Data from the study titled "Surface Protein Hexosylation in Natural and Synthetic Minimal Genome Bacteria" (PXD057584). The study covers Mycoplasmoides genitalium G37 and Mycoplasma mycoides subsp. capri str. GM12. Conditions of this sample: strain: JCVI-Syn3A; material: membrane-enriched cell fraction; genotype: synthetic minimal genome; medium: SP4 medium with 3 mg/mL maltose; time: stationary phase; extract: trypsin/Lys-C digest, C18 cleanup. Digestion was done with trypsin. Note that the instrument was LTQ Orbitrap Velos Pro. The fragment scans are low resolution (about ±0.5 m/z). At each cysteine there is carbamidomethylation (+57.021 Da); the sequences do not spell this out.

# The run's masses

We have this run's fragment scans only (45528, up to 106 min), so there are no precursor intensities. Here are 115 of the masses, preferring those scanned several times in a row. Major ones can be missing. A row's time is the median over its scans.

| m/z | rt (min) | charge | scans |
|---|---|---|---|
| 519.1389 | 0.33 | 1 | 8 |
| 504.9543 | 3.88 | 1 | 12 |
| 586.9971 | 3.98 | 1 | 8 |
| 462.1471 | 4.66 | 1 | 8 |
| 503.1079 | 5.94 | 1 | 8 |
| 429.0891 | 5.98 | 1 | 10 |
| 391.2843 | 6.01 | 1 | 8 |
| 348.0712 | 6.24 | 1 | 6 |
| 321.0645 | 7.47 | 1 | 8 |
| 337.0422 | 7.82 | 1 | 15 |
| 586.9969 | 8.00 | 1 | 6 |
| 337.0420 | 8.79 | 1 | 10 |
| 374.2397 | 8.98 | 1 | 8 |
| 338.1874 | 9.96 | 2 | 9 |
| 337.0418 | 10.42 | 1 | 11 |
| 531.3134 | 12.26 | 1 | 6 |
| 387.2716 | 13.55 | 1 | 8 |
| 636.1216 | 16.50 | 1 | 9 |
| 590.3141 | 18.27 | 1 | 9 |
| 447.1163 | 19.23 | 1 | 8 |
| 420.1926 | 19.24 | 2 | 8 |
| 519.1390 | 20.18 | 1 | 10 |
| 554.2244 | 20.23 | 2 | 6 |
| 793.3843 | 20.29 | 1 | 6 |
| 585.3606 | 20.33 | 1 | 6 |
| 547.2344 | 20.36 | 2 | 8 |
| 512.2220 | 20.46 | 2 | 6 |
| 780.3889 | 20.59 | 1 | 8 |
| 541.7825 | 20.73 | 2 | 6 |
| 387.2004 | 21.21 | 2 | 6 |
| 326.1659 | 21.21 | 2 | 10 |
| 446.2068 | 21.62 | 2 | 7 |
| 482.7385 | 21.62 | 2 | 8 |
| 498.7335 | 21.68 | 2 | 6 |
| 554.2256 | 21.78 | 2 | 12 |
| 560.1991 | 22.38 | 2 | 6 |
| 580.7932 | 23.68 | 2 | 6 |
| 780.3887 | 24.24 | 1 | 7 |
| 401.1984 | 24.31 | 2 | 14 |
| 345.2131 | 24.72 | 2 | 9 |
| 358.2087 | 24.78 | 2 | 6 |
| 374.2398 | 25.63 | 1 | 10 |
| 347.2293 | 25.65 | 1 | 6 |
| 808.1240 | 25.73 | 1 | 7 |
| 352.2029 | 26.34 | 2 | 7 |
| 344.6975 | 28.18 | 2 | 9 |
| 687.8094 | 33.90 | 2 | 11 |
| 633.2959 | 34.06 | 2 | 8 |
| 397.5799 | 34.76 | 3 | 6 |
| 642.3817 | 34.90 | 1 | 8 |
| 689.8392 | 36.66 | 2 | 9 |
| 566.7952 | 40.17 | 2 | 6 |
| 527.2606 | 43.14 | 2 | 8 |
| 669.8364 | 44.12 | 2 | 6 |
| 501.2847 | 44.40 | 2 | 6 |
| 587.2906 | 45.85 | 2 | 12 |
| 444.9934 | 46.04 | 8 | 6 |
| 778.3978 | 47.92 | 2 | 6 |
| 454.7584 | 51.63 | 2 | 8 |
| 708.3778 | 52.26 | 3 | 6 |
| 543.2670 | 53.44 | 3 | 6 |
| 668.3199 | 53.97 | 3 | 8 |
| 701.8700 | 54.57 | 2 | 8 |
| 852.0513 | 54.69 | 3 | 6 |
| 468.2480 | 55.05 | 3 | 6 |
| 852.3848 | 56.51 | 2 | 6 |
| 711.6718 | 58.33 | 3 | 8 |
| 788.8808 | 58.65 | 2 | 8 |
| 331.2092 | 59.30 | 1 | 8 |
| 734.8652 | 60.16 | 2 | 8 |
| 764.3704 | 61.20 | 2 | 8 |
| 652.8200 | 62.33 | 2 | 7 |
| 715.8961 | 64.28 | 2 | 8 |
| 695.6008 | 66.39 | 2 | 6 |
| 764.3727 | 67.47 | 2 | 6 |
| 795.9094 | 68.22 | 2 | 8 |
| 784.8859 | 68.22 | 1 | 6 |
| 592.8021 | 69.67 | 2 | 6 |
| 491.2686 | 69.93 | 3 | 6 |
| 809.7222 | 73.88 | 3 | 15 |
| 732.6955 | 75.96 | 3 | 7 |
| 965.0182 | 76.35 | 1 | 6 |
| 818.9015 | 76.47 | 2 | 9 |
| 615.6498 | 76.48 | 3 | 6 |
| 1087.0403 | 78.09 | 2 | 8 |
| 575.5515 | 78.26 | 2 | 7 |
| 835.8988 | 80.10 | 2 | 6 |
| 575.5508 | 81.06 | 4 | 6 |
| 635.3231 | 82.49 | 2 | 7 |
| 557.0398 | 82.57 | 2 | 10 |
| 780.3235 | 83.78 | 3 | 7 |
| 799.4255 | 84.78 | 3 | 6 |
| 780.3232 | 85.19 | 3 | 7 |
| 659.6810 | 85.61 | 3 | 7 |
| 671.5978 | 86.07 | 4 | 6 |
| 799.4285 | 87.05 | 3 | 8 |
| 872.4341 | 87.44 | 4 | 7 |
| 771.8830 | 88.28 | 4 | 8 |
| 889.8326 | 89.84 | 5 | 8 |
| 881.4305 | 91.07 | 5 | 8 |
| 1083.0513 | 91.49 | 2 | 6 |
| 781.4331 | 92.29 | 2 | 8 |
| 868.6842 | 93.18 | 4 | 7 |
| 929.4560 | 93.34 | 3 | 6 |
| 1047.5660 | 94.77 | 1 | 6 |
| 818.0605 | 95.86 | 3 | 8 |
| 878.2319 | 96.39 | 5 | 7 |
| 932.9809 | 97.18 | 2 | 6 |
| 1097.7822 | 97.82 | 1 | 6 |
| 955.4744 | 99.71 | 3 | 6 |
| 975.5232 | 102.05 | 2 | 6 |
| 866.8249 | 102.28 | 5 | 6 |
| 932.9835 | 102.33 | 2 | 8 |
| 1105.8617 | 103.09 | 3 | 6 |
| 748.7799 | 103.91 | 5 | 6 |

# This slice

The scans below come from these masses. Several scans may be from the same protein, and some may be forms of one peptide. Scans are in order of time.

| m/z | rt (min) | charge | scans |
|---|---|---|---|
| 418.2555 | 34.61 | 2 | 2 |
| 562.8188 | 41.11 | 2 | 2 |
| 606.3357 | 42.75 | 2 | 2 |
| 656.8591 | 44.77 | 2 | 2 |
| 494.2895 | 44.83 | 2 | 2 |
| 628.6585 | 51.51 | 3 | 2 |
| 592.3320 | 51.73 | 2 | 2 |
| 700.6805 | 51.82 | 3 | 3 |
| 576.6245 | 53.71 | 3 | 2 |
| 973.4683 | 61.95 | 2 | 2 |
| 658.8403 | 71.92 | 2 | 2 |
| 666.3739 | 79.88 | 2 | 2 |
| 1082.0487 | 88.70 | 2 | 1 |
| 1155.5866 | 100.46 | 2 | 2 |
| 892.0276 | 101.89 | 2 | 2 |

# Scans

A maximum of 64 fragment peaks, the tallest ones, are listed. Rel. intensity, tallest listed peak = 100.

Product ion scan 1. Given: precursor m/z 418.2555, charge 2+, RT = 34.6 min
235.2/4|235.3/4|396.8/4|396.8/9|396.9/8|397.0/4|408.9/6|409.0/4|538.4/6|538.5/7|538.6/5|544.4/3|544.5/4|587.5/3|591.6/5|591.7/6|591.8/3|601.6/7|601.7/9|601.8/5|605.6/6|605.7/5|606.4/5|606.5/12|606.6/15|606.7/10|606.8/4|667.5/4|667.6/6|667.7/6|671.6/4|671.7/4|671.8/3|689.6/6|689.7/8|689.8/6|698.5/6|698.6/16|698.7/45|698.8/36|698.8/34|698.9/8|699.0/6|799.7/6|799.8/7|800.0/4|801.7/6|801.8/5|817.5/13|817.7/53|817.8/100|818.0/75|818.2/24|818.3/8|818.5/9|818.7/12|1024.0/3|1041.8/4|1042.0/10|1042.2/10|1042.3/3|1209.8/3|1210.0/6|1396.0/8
Ranking: unassigned

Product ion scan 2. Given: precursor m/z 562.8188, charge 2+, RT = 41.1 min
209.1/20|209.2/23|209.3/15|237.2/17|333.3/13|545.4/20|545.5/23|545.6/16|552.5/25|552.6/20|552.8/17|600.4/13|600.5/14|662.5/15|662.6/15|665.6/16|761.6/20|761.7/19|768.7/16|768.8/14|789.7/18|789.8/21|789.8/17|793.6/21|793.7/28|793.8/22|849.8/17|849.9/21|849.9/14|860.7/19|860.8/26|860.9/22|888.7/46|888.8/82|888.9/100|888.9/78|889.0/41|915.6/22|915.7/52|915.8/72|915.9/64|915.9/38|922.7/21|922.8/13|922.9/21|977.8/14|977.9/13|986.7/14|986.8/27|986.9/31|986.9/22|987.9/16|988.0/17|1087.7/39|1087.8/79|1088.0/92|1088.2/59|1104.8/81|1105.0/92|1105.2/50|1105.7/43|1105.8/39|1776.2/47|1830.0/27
Ranking:
1) HVVIVVSDEK | uncertain
Protein: Large ribosomal subunit protein uL22 (rplV, Q6MSN0, Mycoplasma mycoides), if the peptide is right
What each peak is: 209.3 [a2], 237.2 [b2], 789.8 [y7], 849.9 [b8], 888.9 [y8]

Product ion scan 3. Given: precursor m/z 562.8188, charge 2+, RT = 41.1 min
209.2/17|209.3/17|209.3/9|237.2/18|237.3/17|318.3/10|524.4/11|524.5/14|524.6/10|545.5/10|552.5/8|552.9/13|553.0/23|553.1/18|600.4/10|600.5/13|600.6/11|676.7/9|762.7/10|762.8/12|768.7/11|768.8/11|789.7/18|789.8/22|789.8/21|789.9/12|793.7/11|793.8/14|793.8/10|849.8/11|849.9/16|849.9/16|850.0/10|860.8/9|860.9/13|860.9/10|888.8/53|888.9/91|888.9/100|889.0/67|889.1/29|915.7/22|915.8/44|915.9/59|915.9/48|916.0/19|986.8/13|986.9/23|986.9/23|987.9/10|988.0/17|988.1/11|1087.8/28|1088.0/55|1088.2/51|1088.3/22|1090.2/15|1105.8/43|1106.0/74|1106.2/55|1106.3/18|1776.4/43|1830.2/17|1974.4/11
Ranking:
1) HVVIVVSDEK | uncertain
Protein: Large ribosomal subunit protein uL22 (rplV, Q6MSN0, Mycoplasma mycoides), if the peptide is right
What each peak is: 209.3 [a2], 237.3 [b2], 318.3 [b3-H2O], 676.7 [y6], 789.8 [y7], 849.9 [b8], 888.9 [y8]

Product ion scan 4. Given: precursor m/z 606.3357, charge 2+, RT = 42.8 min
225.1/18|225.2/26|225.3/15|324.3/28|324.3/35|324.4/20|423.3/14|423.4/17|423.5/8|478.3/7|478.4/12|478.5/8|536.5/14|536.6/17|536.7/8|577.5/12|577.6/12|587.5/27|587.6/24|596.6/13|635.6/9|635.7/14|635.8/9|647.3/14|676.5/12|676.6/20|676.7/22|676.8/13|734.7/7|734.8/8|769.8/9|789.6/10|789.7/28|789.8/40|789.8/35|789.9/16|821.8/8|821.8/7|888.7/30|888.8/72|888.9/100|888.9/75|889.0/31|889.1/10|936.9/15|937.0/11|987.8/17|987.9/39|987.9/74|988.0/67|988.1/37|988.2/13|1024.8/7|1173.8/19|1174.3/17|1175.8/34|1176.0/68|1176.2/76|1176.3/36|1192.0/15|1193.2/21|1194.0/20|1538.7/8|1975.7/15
Ranking:
1) SHVVIVVSDEK | probable
Protein: Large ribosomal subunit protein uL22 (rplV, Q6MSN0, Mycoplasma mycoides)
What each peak is: 225.2 [b2], 324.3 [b3], 423.4 [b4], 478.4 [y4], 536.6 [b5], 577.5 [y5], 635.7 [b6], 676.7 [y6], 734.8 [b7], 789.8 [y7], 821.8 [b8], 888.9 [y8], 936.9 [b9], 987.9 [y9]

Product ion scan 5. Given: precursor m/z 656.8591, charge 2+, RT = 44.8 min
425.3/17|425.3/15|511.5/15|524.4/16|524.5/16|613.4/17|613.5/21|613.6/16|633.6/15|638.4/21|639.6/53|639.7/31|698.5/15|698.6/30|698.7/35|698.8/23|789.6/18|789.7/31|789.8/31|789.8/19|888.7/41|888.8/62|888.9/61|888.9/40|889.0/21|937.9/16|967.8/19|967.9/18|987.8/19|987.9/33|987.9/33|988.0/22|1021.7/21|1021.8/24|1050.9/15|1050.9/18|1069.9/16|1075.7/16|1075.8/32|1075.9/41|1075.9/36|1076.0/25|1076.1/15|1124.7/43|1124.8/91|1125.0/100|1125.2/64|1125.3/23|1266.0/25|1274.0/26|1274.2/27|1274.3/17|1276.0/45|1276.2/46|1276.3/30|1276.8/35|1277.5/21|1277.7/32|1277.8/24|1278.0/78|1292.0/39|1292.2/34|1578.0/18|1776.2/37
Compared with scan 4, the neutral mass is about 101.05 Da heavier. Shared peaks include that scan's y7, y8 and y9. Moved by the same mass: scan 4's b3 to 425.3 (b4 here), b4 to 524.5 (b5 here).
Ranking:
1) TSHVVIVVSDEK | probable
Protein: Large ribosomal subunit protein uL22 (rplV, Q6MSN0, Mycoplasma mycoides)
What each peak is: 425.3 [b4], 524.5 [b5], 789.8 [y7], 888.8 [y8], 987.9 [y9], 1125.0 [y10]

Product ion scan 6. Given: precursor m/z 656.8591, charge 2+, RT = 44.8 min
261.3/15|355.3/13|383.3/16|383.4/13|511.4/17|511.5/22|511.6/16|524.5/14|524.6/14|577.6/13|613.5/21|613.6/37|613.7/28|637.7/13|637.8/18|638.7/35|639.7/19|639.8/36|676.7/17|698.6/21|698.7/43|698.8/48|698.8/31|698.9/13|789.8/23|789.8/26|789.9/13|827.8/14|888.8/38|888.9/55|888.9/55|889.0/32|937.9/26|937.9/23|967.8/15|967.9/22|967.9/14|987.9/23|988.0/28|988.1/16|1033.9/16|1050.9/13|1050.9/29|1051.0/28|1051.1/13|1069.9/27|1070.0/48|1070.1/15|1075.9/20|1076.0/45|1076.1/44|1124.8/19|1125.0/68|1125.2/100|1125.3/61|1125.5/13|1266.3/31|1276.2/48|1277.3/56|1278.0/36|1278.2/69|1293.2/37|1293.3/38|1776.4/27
Same precursor as scan 5 and at about the same time. Shared peaks include scan 5's b5, y7, y8, y9 and y10.
Ranking:
1) TSHVVIVVSDEK | probable
Protein: Large ribosomal subunit protein uL22 (rplV, Q6MSN0, Mycoplasma mycoides)
What each peak is: 524.5 [b5], 577.6 [y5], 637.8 [b6], 676.7 [y6], 789.8 [y7], 888.9 [y8], 988.0 [y9], 1125.0 [y10]

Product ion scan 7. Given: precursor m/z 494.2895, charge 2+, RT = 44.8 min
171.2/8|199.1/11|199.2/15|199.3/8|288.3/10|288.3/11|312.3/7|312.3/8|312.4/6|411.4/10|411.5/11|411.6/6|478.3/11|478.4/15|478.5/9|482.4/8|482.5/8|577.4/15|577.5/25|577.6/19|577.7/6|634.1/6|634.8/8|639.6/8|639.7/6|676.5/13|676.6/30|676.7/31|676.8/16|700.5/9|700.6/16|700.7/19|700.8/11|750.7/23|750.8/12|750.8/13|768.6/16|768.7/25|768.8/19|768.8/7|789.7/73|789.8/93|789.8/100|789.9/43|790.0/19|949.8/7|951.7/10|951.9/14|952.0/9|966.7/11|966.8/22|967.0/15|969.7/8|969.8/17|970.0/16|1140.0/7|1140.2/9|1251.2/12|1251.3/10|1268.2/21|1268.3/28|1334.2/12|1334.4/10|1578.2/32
Against scan 4, this peptide measures about 224.09 Da lighter. The peaks in common include scan 4's y4, y5, y6 and y7. Moved by the same mass: scan 4's b4 to 199.3 (b2 here), b5 to 312.3 (b3 here), b6 to 411.5 (b4 here).
Ranking:
1) VVIVVSDEK | favoured
Protein: Large ribosomal subunit protein uL22 (rplV, Q6MSN0, Mycoplasma mycoides), if the peptide is right
What each peak is: 199.3 [b2], 312.3 [b3], 411.5 [b4], 478.4 [y4], 577.5 [y5], 676.7 [y6], 789.8 [y7]

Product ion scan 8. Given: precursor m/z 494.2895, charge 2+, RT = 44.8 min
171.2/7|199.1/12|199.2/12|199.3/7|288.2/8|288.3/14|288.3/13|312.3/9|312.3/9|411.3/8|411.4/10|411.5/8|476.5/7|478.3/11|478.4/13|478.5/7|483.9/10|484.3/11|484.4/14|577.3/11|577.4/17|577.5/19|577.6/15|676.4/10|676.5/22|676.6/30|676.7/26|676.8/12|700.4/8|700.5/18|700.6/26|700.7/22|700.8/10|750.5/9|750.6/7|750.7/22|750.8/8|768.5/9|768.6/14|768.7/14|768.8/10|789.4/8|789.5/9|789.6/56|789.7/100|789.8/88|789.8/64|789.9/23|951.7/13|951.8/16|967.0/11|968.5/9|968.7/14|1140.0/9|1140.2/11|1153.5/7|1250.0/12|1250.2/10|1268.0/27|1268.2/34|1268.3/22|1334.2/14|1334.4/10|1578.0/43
Compared with scan 4, this peptide measures about 224.09 Da lighter. Shared peaks include scan 4's y4, y5, y6 and y7. Shifted by that mass: that scan's b4 to 199.2 (b2 here), b5 to 312.3 (b3 here), b6 to 411.4 (b4 here).
Ranking:
1) VVIVVSDEK | favoured
Protein: Large ribosomal subunit protein uL22 (rplV, Q6MSN0, Mycoplasma mycoides), if the peptide is right
What each peak is: 171.2 [a2], 199.2 [b2], 312.3 [b3], 411.4 [b4], 478.4 [y4], 577.5 [y5], 676.6 [y6], 789.7 [y7]

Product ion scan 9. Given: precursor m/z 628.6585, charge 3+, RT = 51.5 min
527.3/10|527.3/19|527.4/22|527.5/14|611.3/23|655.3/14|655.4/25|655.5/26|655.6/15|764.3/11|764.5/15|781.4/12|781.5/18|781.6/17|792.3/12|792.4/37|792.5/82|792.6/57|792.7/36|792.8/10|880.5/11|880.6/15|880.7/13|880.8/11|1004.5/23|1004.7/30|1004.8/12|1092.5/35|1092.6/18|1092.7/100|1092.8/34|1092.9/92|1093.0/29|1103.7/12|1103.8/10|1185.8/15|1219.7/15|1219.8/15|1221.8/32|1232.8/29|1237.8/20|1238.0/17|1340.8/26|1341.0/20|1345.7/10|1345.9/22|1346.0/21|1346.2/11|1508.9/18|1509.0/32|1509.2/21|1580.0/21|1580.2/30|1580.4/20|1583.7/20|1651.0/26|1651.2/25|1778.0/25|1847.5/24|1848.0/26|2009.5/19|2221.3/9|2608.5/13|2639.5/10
Ranking:
1) RLQEQHPDVEIYAASK | secure
Protein: Uracil phosphoribosyltransferase (upp, Q6MS86, Mycoplasma mycoides)
What each peak is: 527.4 [b4], 655.5 [b5], 764.5 [y7-NH3 or a6], 781.5 [y7], 792.5 [b6], 880.6 [y8], 1004.7 [b8], 1092.7 [y10], 1103.7 [b9], 1232.8 [b10], 1340.8 [y12-NH3], 1345.9 [b11], 1509.0 [b12], 1580.2 [b13], 1651.0 [b14]

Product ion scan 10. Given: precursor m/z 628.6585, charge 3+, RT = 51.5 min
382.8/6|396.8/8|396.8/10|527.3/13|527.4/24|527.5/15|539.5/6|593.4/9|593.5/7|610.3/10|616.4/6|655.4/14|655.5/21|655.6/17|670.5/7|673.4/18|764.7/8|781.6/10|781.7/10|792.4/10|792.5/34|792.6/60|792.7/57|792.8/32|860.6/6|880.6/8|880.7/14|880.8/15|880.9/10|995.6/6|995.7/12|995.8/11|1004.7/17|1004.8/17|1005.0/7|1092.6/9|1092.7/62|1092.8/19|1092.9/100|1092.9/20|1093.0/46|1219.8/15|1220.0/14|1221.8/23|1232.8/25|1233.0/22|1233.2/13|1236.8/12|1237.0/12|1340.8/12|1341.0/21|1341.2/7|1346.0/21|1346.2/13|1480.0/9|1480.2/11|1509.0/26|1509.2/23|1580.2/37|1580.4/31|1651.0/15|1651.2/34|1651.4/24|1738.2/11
Same precursor as scan 9 and at about the same time. Recurring here: that scan's b10, b11, b12, b13, b14, y7, y8 and y10.
Ranking:
1) RLQEQHPDVEIYAASK | secure
Protein: Uracil phosphoribosyltransferase (upp, Q6MS86, Mycoplasma mycoides)
What each peak is: 396.8 [b6^2], 527.4 [b4], 539.5 [y5], 655.5 [b5], 670.5 [y12-H2O^2], 673.4 [b11^2], 781.6 [y7], 792.6 [b6], 860.6 [b15-H2O^2], 880.8 [y8], 995.7 [y9], 1004.7 [b8], 1092.9 [y10], 1232.8 [b10], 1346.0 [b11], 1509.0 [b12], 1580.2 [b13], 1651.2 [b14], 1738.2 [b15]

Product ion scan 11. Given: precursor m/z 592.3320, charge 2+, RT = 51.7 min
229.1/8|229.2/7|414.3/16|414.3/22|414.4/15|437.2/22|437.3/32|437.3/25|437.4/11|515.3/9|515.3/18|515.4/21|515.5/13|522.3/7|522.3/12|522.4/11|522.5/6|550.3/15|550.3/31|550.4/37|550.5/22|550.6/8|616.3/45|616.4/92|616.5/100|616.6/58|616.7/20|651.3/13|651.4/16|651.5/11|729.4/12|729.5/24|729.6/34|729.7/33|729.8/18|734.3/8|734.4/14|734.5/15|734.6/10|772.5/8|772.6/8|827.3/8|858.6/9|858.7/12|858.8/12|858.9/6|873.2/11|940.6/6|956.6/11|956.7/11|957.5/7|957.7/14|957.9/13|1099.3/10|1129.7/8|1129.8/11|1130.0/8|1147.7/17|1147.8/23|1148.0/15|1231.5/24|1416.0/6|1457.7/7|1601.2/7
Ranking:
1) EPVEITTPVAK | probable
Protein: Uracil phosphoribosyltransferase (upp, Q6MS86, Mycoplasma mycoides)
What each peak is: 414.3 [y4], 437.3 [b4-H2O], 515.4 [y5], 550.4 [b5-H2O], 616.5 [y6], 651.4 [b6-H2O], 729.6 [y7], 858.7 [y8], 940.6 [y9-NH3], 957.7 [y9]

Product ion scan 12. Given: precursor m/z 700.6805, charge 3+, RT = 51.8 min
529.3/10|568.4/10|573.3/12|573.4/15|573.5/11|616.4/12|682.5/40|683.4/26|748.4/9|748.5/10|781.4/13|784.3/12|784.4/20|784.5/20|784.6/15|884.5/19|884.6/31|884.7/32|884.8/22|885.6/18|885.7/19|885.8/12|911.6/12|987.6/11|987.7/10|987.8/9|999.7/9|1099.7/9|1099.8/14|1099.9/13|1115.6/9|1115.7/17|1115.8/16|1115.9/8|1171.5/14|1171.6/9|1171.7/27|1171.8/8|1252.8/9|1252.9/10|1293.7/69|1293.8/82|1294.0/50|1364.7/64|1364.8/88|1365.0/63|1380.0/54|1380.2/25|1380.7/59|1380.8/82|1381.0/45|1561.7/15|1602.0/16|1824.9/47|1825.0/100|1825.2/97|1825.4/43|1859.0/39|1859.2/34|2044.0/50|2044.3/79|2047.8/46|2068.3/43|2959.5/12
Ranking:
1) LQEQHPDVEIYAASKDEK | probable
Protein: Uracil phosphoribosyltransferase (upp, Q6MS86, Mycoplasma mycoides)
What each peak is: 568.4 [y10-H2O^2], 748.5 [y7], 911.6 [y8], 1171.7 [b10-H2O], 1252.9 [y11], 1602.0 [y14], 1825.0 [b16], 1859.0 [y16]

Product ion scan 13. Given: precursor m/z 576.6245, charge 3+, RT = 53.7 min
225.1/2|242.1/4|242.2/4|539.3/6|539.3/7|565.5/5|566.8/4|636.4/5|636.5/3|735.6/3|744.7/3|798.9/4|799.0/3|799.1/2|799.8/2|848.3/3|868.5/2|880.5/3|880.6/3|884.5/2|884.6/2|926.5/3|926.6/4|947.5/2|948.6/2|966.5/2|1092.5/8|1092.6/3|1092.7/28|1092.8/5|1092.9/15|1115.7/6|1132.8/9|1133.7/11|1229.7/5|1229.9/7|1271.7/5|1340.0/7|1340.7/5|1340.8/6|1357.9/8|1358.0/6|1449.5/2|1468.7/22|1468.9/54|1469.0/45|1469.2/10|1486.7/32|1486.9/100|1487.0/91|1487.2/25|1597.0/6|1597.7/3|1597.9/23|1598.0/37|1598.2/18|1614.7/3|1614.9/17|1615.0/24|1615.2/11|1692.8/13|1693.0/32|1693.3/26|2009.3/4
Compared with scan 9, this peptide measures about 156.10 Da lighter. The peaks in common include scan 9's y8 and y10. Moved by the same mass: that scan's b6 to 636.4 (b5 here), b8 to 848.3 (b7 here), b9 to 947.5 (b8 here).
Ranking:
1) LQEQHPDVEIYAASK | probable
Protein: Uracil phosphoribosyltransferase (upp, Q6MS86, Mycoplasma mycoides)
What each peak is: 242.2 [b2], 636.4 [b5], 799.0 [y14-H2O^2], 848.3 [b7], 880.6 [y8], 947.5 [b8], 1092.7 [y10], 1229.9 [y11], 1357.9 [y12], 1486.9 [y13], 1597.0 [y14-H2O], 1597.9 [y14-NH3], 1615.0 [y14]

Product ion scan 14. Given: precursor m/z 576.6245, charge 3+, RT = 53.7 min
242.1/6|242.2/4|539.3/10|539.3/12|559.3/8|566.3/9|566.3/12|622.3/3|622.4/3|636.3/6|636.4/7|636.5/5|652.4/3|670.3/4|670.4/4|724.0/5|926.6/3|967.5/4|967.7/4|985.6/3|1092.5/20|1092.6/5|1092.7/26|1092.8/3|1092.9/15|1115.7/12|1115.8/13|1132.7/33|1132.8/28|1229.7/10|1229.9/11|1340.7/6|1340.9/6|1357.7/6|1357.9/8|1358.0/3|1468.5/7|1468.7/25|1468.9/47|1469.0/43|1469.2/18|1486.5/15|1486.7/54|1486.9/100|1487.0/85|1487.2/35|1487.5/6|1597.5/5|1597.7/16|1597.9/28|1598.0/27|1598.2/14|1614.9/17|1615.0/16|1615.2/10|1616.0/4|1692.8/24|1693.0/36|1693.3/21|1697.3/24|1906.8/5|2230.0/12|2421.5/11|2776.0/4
The same precursor as scan 13 and at about the same time. Recurring here: scan 13's b2, b5, y10, y11, y12, y13 and y14.
Ranking:
1) LQEQHPDVEIYAASK | probable
Protein: Uracil phosphoribosyltransferase (upp, Q6MS86, Mycoplasma mycoides)
What each peak is: 242.1 [b2], 636.4 [b5], 652.4 [y6], 670.3 [y12-H2O^2], 1092.7 [y10], 1229.9 [y11], 1340.7 [y12-NH3], 1357.9 [y12], 1486.9 [y13], 1597.9 [y14-NH3], 1614.9 [y14]

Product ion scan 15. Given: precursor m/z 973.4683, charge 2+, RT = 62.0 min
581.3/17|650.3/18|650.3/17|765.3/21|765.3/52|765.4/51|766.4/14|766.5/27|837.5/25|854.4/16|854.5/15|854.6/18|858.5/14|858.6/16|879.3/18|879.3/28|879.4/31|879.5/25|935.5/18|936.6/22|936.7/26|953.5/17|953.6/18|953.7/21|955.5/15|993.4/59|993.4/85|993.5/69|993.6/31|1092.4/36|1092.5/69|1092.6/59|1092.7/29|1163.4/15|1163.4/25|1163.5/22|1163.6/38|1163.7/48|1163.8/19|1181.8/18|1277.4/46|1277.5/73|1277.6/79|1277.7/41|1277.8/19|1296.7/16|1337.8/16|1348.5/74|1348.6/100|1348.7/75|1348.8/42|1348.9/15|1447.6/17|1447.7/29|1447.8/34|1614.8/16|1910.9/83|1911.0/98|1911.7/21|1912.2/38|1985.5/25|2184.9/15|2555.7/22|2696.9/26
Ranking:
1) LLNSAVANAVNNN[+0.9840]GMEADK | secure
Protein: Large ribosomal subunit protein uL22 (rplV, Q6MSN0, Mycoplasma mycoides)
What each peak is: 581.3 [b6-NH3], 650.3 [y6], 765.3 [y7], 837.5 [b9-NH3], 854.6 [b9], 879.4 [y8], 935.5 [b10-H2O], 936.7 [b10-NH3], 953.7 [b10], 993.4 [y9], 1092.5 [y10], 1163.7 [y11], 1181.8 [b12], 1277.6 [y12], 1296.7 [b13], 1348.6 [y13], 1447.8 [y14]

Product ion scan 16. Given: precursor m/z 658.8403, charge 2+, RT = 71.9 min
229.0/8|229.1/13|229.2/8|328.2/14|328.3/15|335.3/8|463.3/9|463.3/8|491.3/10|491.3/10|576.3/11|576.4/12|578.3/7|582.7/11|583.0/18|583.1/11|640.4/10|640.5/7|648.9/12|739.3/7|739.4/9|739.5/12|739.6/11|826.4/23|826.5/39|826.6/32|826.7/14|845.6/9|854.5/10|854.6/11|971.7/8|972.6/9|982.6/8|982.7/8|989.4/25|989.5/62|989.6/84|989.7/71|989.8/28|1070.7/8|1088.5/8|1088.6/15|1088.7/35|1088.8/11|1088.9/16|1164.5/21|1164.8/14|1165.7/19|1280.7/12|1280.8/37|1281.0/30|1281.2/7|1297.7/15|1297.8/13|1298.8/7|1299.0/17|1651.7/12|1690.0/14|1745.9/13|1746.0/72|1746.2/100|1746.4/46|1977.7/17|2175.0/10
Ranking:
1) DLVYSYLQSTK | probable
Protein: RNAP delta factor (TS59_0155, A0AAE2EI03, Mycoplasma mycoides)
What each peak is: 229.1 [b2], 328.3 [b3], 335.3 [y3], 463.3 [y4], 491.3 [b4], 576.4 [y5], 578.3 [b5], 739.5 [y6], 826.5 [y7], 854.6 [b7], 971.7 [y8-H2O], 972.6 [y8-NH3], 982.6 [b8], 989.6 [y8], 1070.7 [y9-H2O], 1088.7 [y9]

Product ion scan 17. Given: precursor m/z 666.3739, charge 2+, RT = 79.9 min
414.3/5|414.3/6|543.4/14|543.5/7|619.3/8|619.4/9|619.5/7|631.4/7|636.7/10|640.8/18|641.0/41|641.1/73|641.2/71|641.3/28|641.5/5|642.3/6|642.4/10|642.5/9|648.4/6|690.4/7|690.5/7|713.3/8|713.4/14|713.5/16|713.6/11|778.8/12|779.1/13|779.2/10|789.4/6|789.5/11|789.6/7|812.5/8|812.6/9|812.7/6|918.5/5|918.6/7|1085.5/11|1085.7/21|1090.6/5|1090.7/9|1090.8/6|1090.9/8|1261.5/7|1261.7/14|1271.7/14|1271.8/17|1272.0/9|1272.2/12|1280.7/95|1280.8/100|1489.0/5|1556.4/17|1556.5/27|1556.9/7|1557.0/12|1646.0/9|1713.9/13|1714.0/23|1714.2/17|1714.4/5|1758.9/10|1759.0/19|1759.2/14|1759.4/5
Ranking:
1) FVCLVAVEPGIK | probable
Protein: Uracil phosphoribosyltransferase (upp, Q6MS86, Mycoplasma mycoides)
What each peak is: 414.3 [y4], 543.4 [y5], 619.4 [b5], 642.5 [y6], 690.5 [b6], 713.5 [y7], 789.5 [b7], 812.6 [y8], 918.6 [b8], 1085.7 [y10]

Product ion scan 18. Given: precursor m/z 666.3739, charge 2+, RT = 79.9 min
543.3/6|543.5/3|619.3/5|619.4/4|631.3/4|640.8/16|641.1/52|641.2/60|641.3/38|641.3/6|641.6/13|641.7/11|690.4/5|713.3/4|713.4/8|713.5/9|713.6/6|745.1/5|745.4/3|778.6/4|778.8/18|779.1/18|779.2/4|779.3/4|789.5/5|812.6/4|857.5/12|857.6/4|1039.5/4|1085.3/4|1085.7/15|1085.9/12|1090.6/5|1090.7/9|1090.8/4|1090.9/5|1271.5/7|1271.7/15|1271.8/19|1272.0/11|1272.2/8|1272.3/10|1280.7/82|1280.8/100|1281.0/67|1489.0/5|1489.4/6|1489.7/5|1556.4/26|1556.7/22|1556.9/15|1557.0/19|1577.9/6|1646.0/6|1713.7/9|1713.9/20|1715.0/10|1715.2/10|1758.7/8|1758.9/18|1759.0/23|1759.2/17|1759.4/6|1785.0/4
Same precursor as scan 17 and at about the same time. Recurring here: that scan's b5, b6, b7, y7, y8 and y10.
Ranking:
1) FVCLVAVEPGIK | probable
Protein: Uracil phosphoribosyltransferase (upp, Q6MS86, Mycoplasma mycoides)
What each peak is: 619.3 [b5], 690.4 [b6], 713.5 [y7], 789.5 [b7], 812.6 [y8], 1085.7 [y10]

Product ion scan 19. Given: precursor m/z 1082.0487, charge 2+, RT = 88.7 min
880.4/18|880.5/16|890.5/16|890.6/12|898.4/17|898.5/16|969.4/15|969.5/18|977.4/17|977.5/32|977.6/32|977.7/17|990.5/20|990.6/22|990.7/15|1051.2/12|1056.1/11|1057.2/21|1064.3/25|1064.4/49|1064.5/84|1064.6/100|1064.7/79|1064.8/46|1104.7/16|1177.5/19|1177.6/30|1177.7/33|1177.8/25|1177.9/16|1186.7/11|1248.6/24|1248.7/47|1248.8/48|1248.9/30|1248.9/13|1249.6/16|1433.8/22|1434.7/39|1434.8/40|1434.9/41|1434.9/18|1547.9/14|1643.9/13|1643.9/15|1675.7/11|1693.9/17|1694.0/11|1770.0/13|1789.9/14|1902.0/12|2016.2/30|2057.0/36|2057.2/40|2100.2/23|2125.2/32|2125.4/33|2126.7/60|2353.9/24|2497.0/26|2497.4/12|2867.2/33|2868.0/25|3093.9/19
Ranking:
1) ALTTDNLWALSSNSSVENIK | probable
Protein: RNAP delta factor (TS59_0155, A0AAE2EI03, Mycoplasma mycoides)
What each peak is: 890.5 [y8], 898.4 [b8-NH3], 969.5 [b9-NH3], 977.6 [y9], 1064.6 [y10], 1177.7 [y11], 1186.7 [b11], 1248.8 [y12], 1434.9 [y13], 1547.9 [y14], 1643.9 [b16-NH3 or y15-H2O], 1789.9 [b17]

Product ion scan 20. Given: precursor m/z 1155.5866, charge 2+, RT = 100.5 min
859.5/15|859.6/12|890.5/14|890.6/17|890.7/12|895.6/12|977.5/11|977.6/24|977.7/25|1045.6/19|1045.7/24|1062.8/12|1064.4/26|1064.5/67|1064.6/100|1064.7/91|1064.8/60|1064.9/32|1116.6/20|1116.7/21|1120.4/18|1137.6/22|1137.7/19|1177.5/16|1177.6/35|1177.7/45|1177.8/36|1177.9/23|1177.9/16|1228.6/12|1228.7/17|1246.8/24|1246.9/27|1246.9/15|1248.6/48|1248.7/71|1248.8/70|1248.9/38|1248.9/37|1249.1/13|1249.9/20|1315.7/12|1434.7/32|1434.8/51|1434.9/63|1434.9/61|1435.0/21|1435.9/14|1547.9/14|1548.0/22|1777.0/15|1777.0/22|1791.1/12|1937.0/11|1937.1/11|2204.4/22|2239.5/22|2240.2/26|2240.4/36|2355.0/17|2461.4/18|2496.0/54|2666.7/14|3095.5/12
Against scan 19, this peptide measures about 147.08 Da heavier. Shared peaks include that scan's y8, y9, y10, y11, y12, y13 and y14. Moved by the same mass: scan 19's b17 to 1937.0 (b18 here).
Ranking:
1) FALTTDNLWALSSNSSVENIK | probable
Protein: RNAP delta factor (TS59_0155, A0AAE2EI03, Mycoplasma mycoides)
What each peak is: 859.5 [b8-NH3], 890.6 [y8], 977.7 [y9], 1045.7 [b9-NH3], 1062.8 [b9], 1064.6 [y10], 1116.7 [b10-NH3], 1177.7 [y11], 1228.7 [b11-H2O], 1246.9 [b11], 1248.7 [y12], 1315.7 [b12-H2O], 1434.9 [y13], 1548.0 [y14], 1777.0 [y16], 1791.1 [b17-NH3], 1937.0 [b18]

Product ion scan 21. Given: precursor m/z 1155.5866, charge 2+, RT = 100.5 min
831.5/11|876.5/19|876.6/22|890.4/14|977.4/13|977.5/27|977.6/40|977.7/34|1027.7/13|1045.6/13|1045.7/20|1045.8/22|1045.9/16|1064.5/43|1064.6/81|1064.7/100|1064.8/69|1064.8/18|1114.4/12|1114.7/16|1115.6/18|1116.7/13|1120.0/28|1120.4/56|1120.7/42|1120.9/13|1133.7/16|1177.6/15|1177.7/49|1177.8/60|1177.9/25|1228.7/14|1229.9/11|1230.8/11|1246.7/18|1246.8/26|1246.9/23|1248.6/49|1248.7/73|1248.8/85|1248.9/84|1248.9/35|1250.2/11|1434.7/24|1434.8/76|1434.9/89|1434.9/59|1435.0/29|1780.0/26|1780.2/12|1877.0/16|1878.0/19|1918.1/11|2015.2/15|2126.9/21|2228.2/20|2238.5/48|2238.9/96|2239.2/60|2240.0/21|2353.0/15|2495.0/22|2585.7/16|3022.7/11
Same precursor as scan 20 and at about the same time. Shared peaks include that scan's b11, y8, y9, y10, y11, y12 and y13.
Ranking:
1) FALTTDNLWALSSNSSVENIK | probable
Protein: RNAP delta factor (TS59_0155, A0AAE2EI03, Mycoplasma mycoides)
What each peak is: 831.5 [y15^2], 876.6 [b8], 890.4 [y8], 977.6 [y9], 1045.8 [b9-NH3], 1064.7 [y10], 1115.6 [b10-H2O], 1133.7 [b10], 1177.8 [y11], 1228.7 [b11-H2O], 1229.9 [b11-H2O isotope], 1246.8 [b11], 1248.8 [y12], 1434.9 [y13], 1780.0 [a17]

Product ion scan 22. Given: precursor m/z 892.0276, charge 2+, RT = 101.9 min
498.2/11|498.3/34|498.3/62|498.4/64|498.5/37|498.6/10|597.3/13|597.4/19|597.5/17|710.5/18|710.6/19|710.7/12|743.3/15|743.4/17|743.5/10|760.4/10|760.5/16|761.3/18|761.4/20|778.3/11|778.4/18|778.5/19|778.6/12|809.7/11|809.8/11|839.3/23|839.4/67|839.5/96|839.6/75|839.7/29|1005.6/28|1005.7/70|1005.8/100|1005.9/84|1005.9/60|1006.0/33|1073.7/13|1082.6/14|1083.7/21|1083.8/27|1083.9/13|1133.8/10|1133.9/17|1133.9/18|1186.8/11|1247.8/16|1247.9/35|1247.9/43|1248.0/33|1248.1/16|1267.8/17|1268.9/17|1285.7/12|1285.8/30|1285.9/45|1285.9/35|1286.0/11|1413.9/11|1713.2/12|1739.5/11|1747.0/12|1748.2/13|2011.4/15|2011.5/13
Ranking:
1) TGYTINQPVVLVPILR | probable
Protein: Uracil phosphoribosyltransferase (upp, Q6MS86, Mycoplasma mycoides)
What each peak is: 498.4 [y4], 597.4 [y5], 710.6 [y6], 760.5 [b7-H2O], 761.4 [b7-NH3], 778.5 [b7], 809.7 [y7], 1005.8 [y9], 1073.7 [b10], 1133.9 [y10], 1186.8 [b11], 1247.9 [y11], 1267.8 [b12-H2O], 1268.9 [b12-NH3], 1285.9 [b12]

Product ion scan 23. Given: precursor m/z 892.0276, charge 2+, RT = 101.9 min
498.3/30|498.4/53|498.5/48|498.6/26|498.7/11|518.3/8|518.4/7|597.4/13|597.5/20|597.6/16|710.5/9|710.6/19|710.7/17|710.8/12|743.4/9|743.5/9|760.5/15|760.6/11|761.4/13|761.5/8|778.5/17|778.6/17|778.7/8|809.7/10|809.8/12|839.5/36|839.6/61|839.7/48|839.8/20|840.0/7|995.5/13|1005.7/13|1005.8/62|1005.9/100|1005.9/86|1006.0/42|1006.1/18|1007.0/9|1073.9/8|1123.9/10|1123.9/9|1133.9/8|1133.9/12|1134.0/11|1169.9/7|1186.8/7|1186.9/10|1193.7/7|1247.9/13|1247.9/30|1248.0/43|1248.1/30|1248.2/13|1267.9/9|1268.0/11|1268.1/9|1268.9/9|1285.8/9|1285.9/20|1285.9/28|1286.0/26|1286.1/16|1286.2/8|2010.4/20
Same precursor as scan 22 and at about the same time. The peaks in common include that scan's b12, y4, y5, y6, y7, y9, y10 and y11.
Ranking:
1) TGYTINQPVVLVPILR | probable
Protein: Uracil phosphoribosyltransferase (upp, Q6MS86, Mycoplasma mycoides)
What each peak is: 498.4 [y4], 518.3 [b5-H2O], 597.5 [y5], 710.6 [y6], 760.5 [b7-H2O], 778.5 [b7], 809.8 [y7], 1005.9 [y9], 1073.9 [b10], 1133.9 [y10], 1169.9 [b11-NH3], 1186.9 [b11], 1248.0 [y11], 1267.9 [b12-H2O], 1285.9 [b12]

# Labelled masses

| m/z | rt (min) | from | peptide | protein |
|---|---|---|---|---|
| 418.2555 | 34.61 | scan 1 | unassigned | - |
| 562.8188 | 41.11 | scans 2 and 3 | HVVIVVSDEK (uncertain) | rplV, if the peptide is right |
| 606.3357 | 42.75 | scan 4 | SHVVIVVSDEK | rplV |
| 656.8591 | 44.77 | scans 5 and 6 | TSHVVIVVSDEK | rplV |
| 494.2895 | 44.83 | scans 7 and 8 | VVIVVSDEK (uncertain) | rplV, if the peptide is right |
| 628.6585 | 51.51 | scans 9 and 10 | RLQEQHPDVEIYAASK | upp |
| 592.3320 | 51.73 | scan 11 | EPVEITTPVAK | upp |
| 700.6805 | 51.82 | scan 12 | LQEQHPDVEIYAASKDEK | upp |
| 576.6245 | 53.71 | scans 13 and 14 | LQEQHPDVEIYAASK | upp |
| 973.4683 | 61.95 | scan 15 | LLNSAVANAVNNN[+0.9840]GMEADK | rplV |
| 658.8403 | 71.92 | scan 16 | DLVYSYLQSTK | RNAP delta factor (A0AAE2EI03) |
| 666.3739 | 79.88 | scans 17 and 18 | FVCLVAVEPGIK | upp |
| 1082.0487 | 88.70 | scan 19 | ALTTDNLWALSSNSSVENIK | RNAP delta factor (A0AAE2EI03) |
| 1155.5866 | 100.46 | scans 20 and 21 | FALTTDNLWALSSNSSVENIK | RNAP delta factor (A0AAE2EI03) |
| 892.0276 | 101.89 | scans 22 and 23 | TGYTINQPVVLVPILR | upp |

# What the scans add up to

- Scans 4, 5, 6 and 15: 3 peptides of Large ribosomal subunit protein uL22 (rplV, Q6MSN0, Mycoplasma mycoides). These scans cover residues 50-68 and 100-111 of its 111 residues. Scans 2, 3, 7 and 8 may belong here too.
- Scans 9, 10, 11, 12, 13, 14, 17, 18, 22 and 23: 6 peptides of Uracil phosphoribosyltransferase (upp, Q6MS86, Mycoplasma mycoides). These scans cover residues 50-60, 62-77 and 155-185 of its 207 residues.
- Scans 16, 19, 20 and 21: 3 peptides of RNAP delta factor (TS59_0155, A0AAE2EI03, Mycoplasma mycoides). These scans cover residues 8-18 and 58-78 of its 142 residues.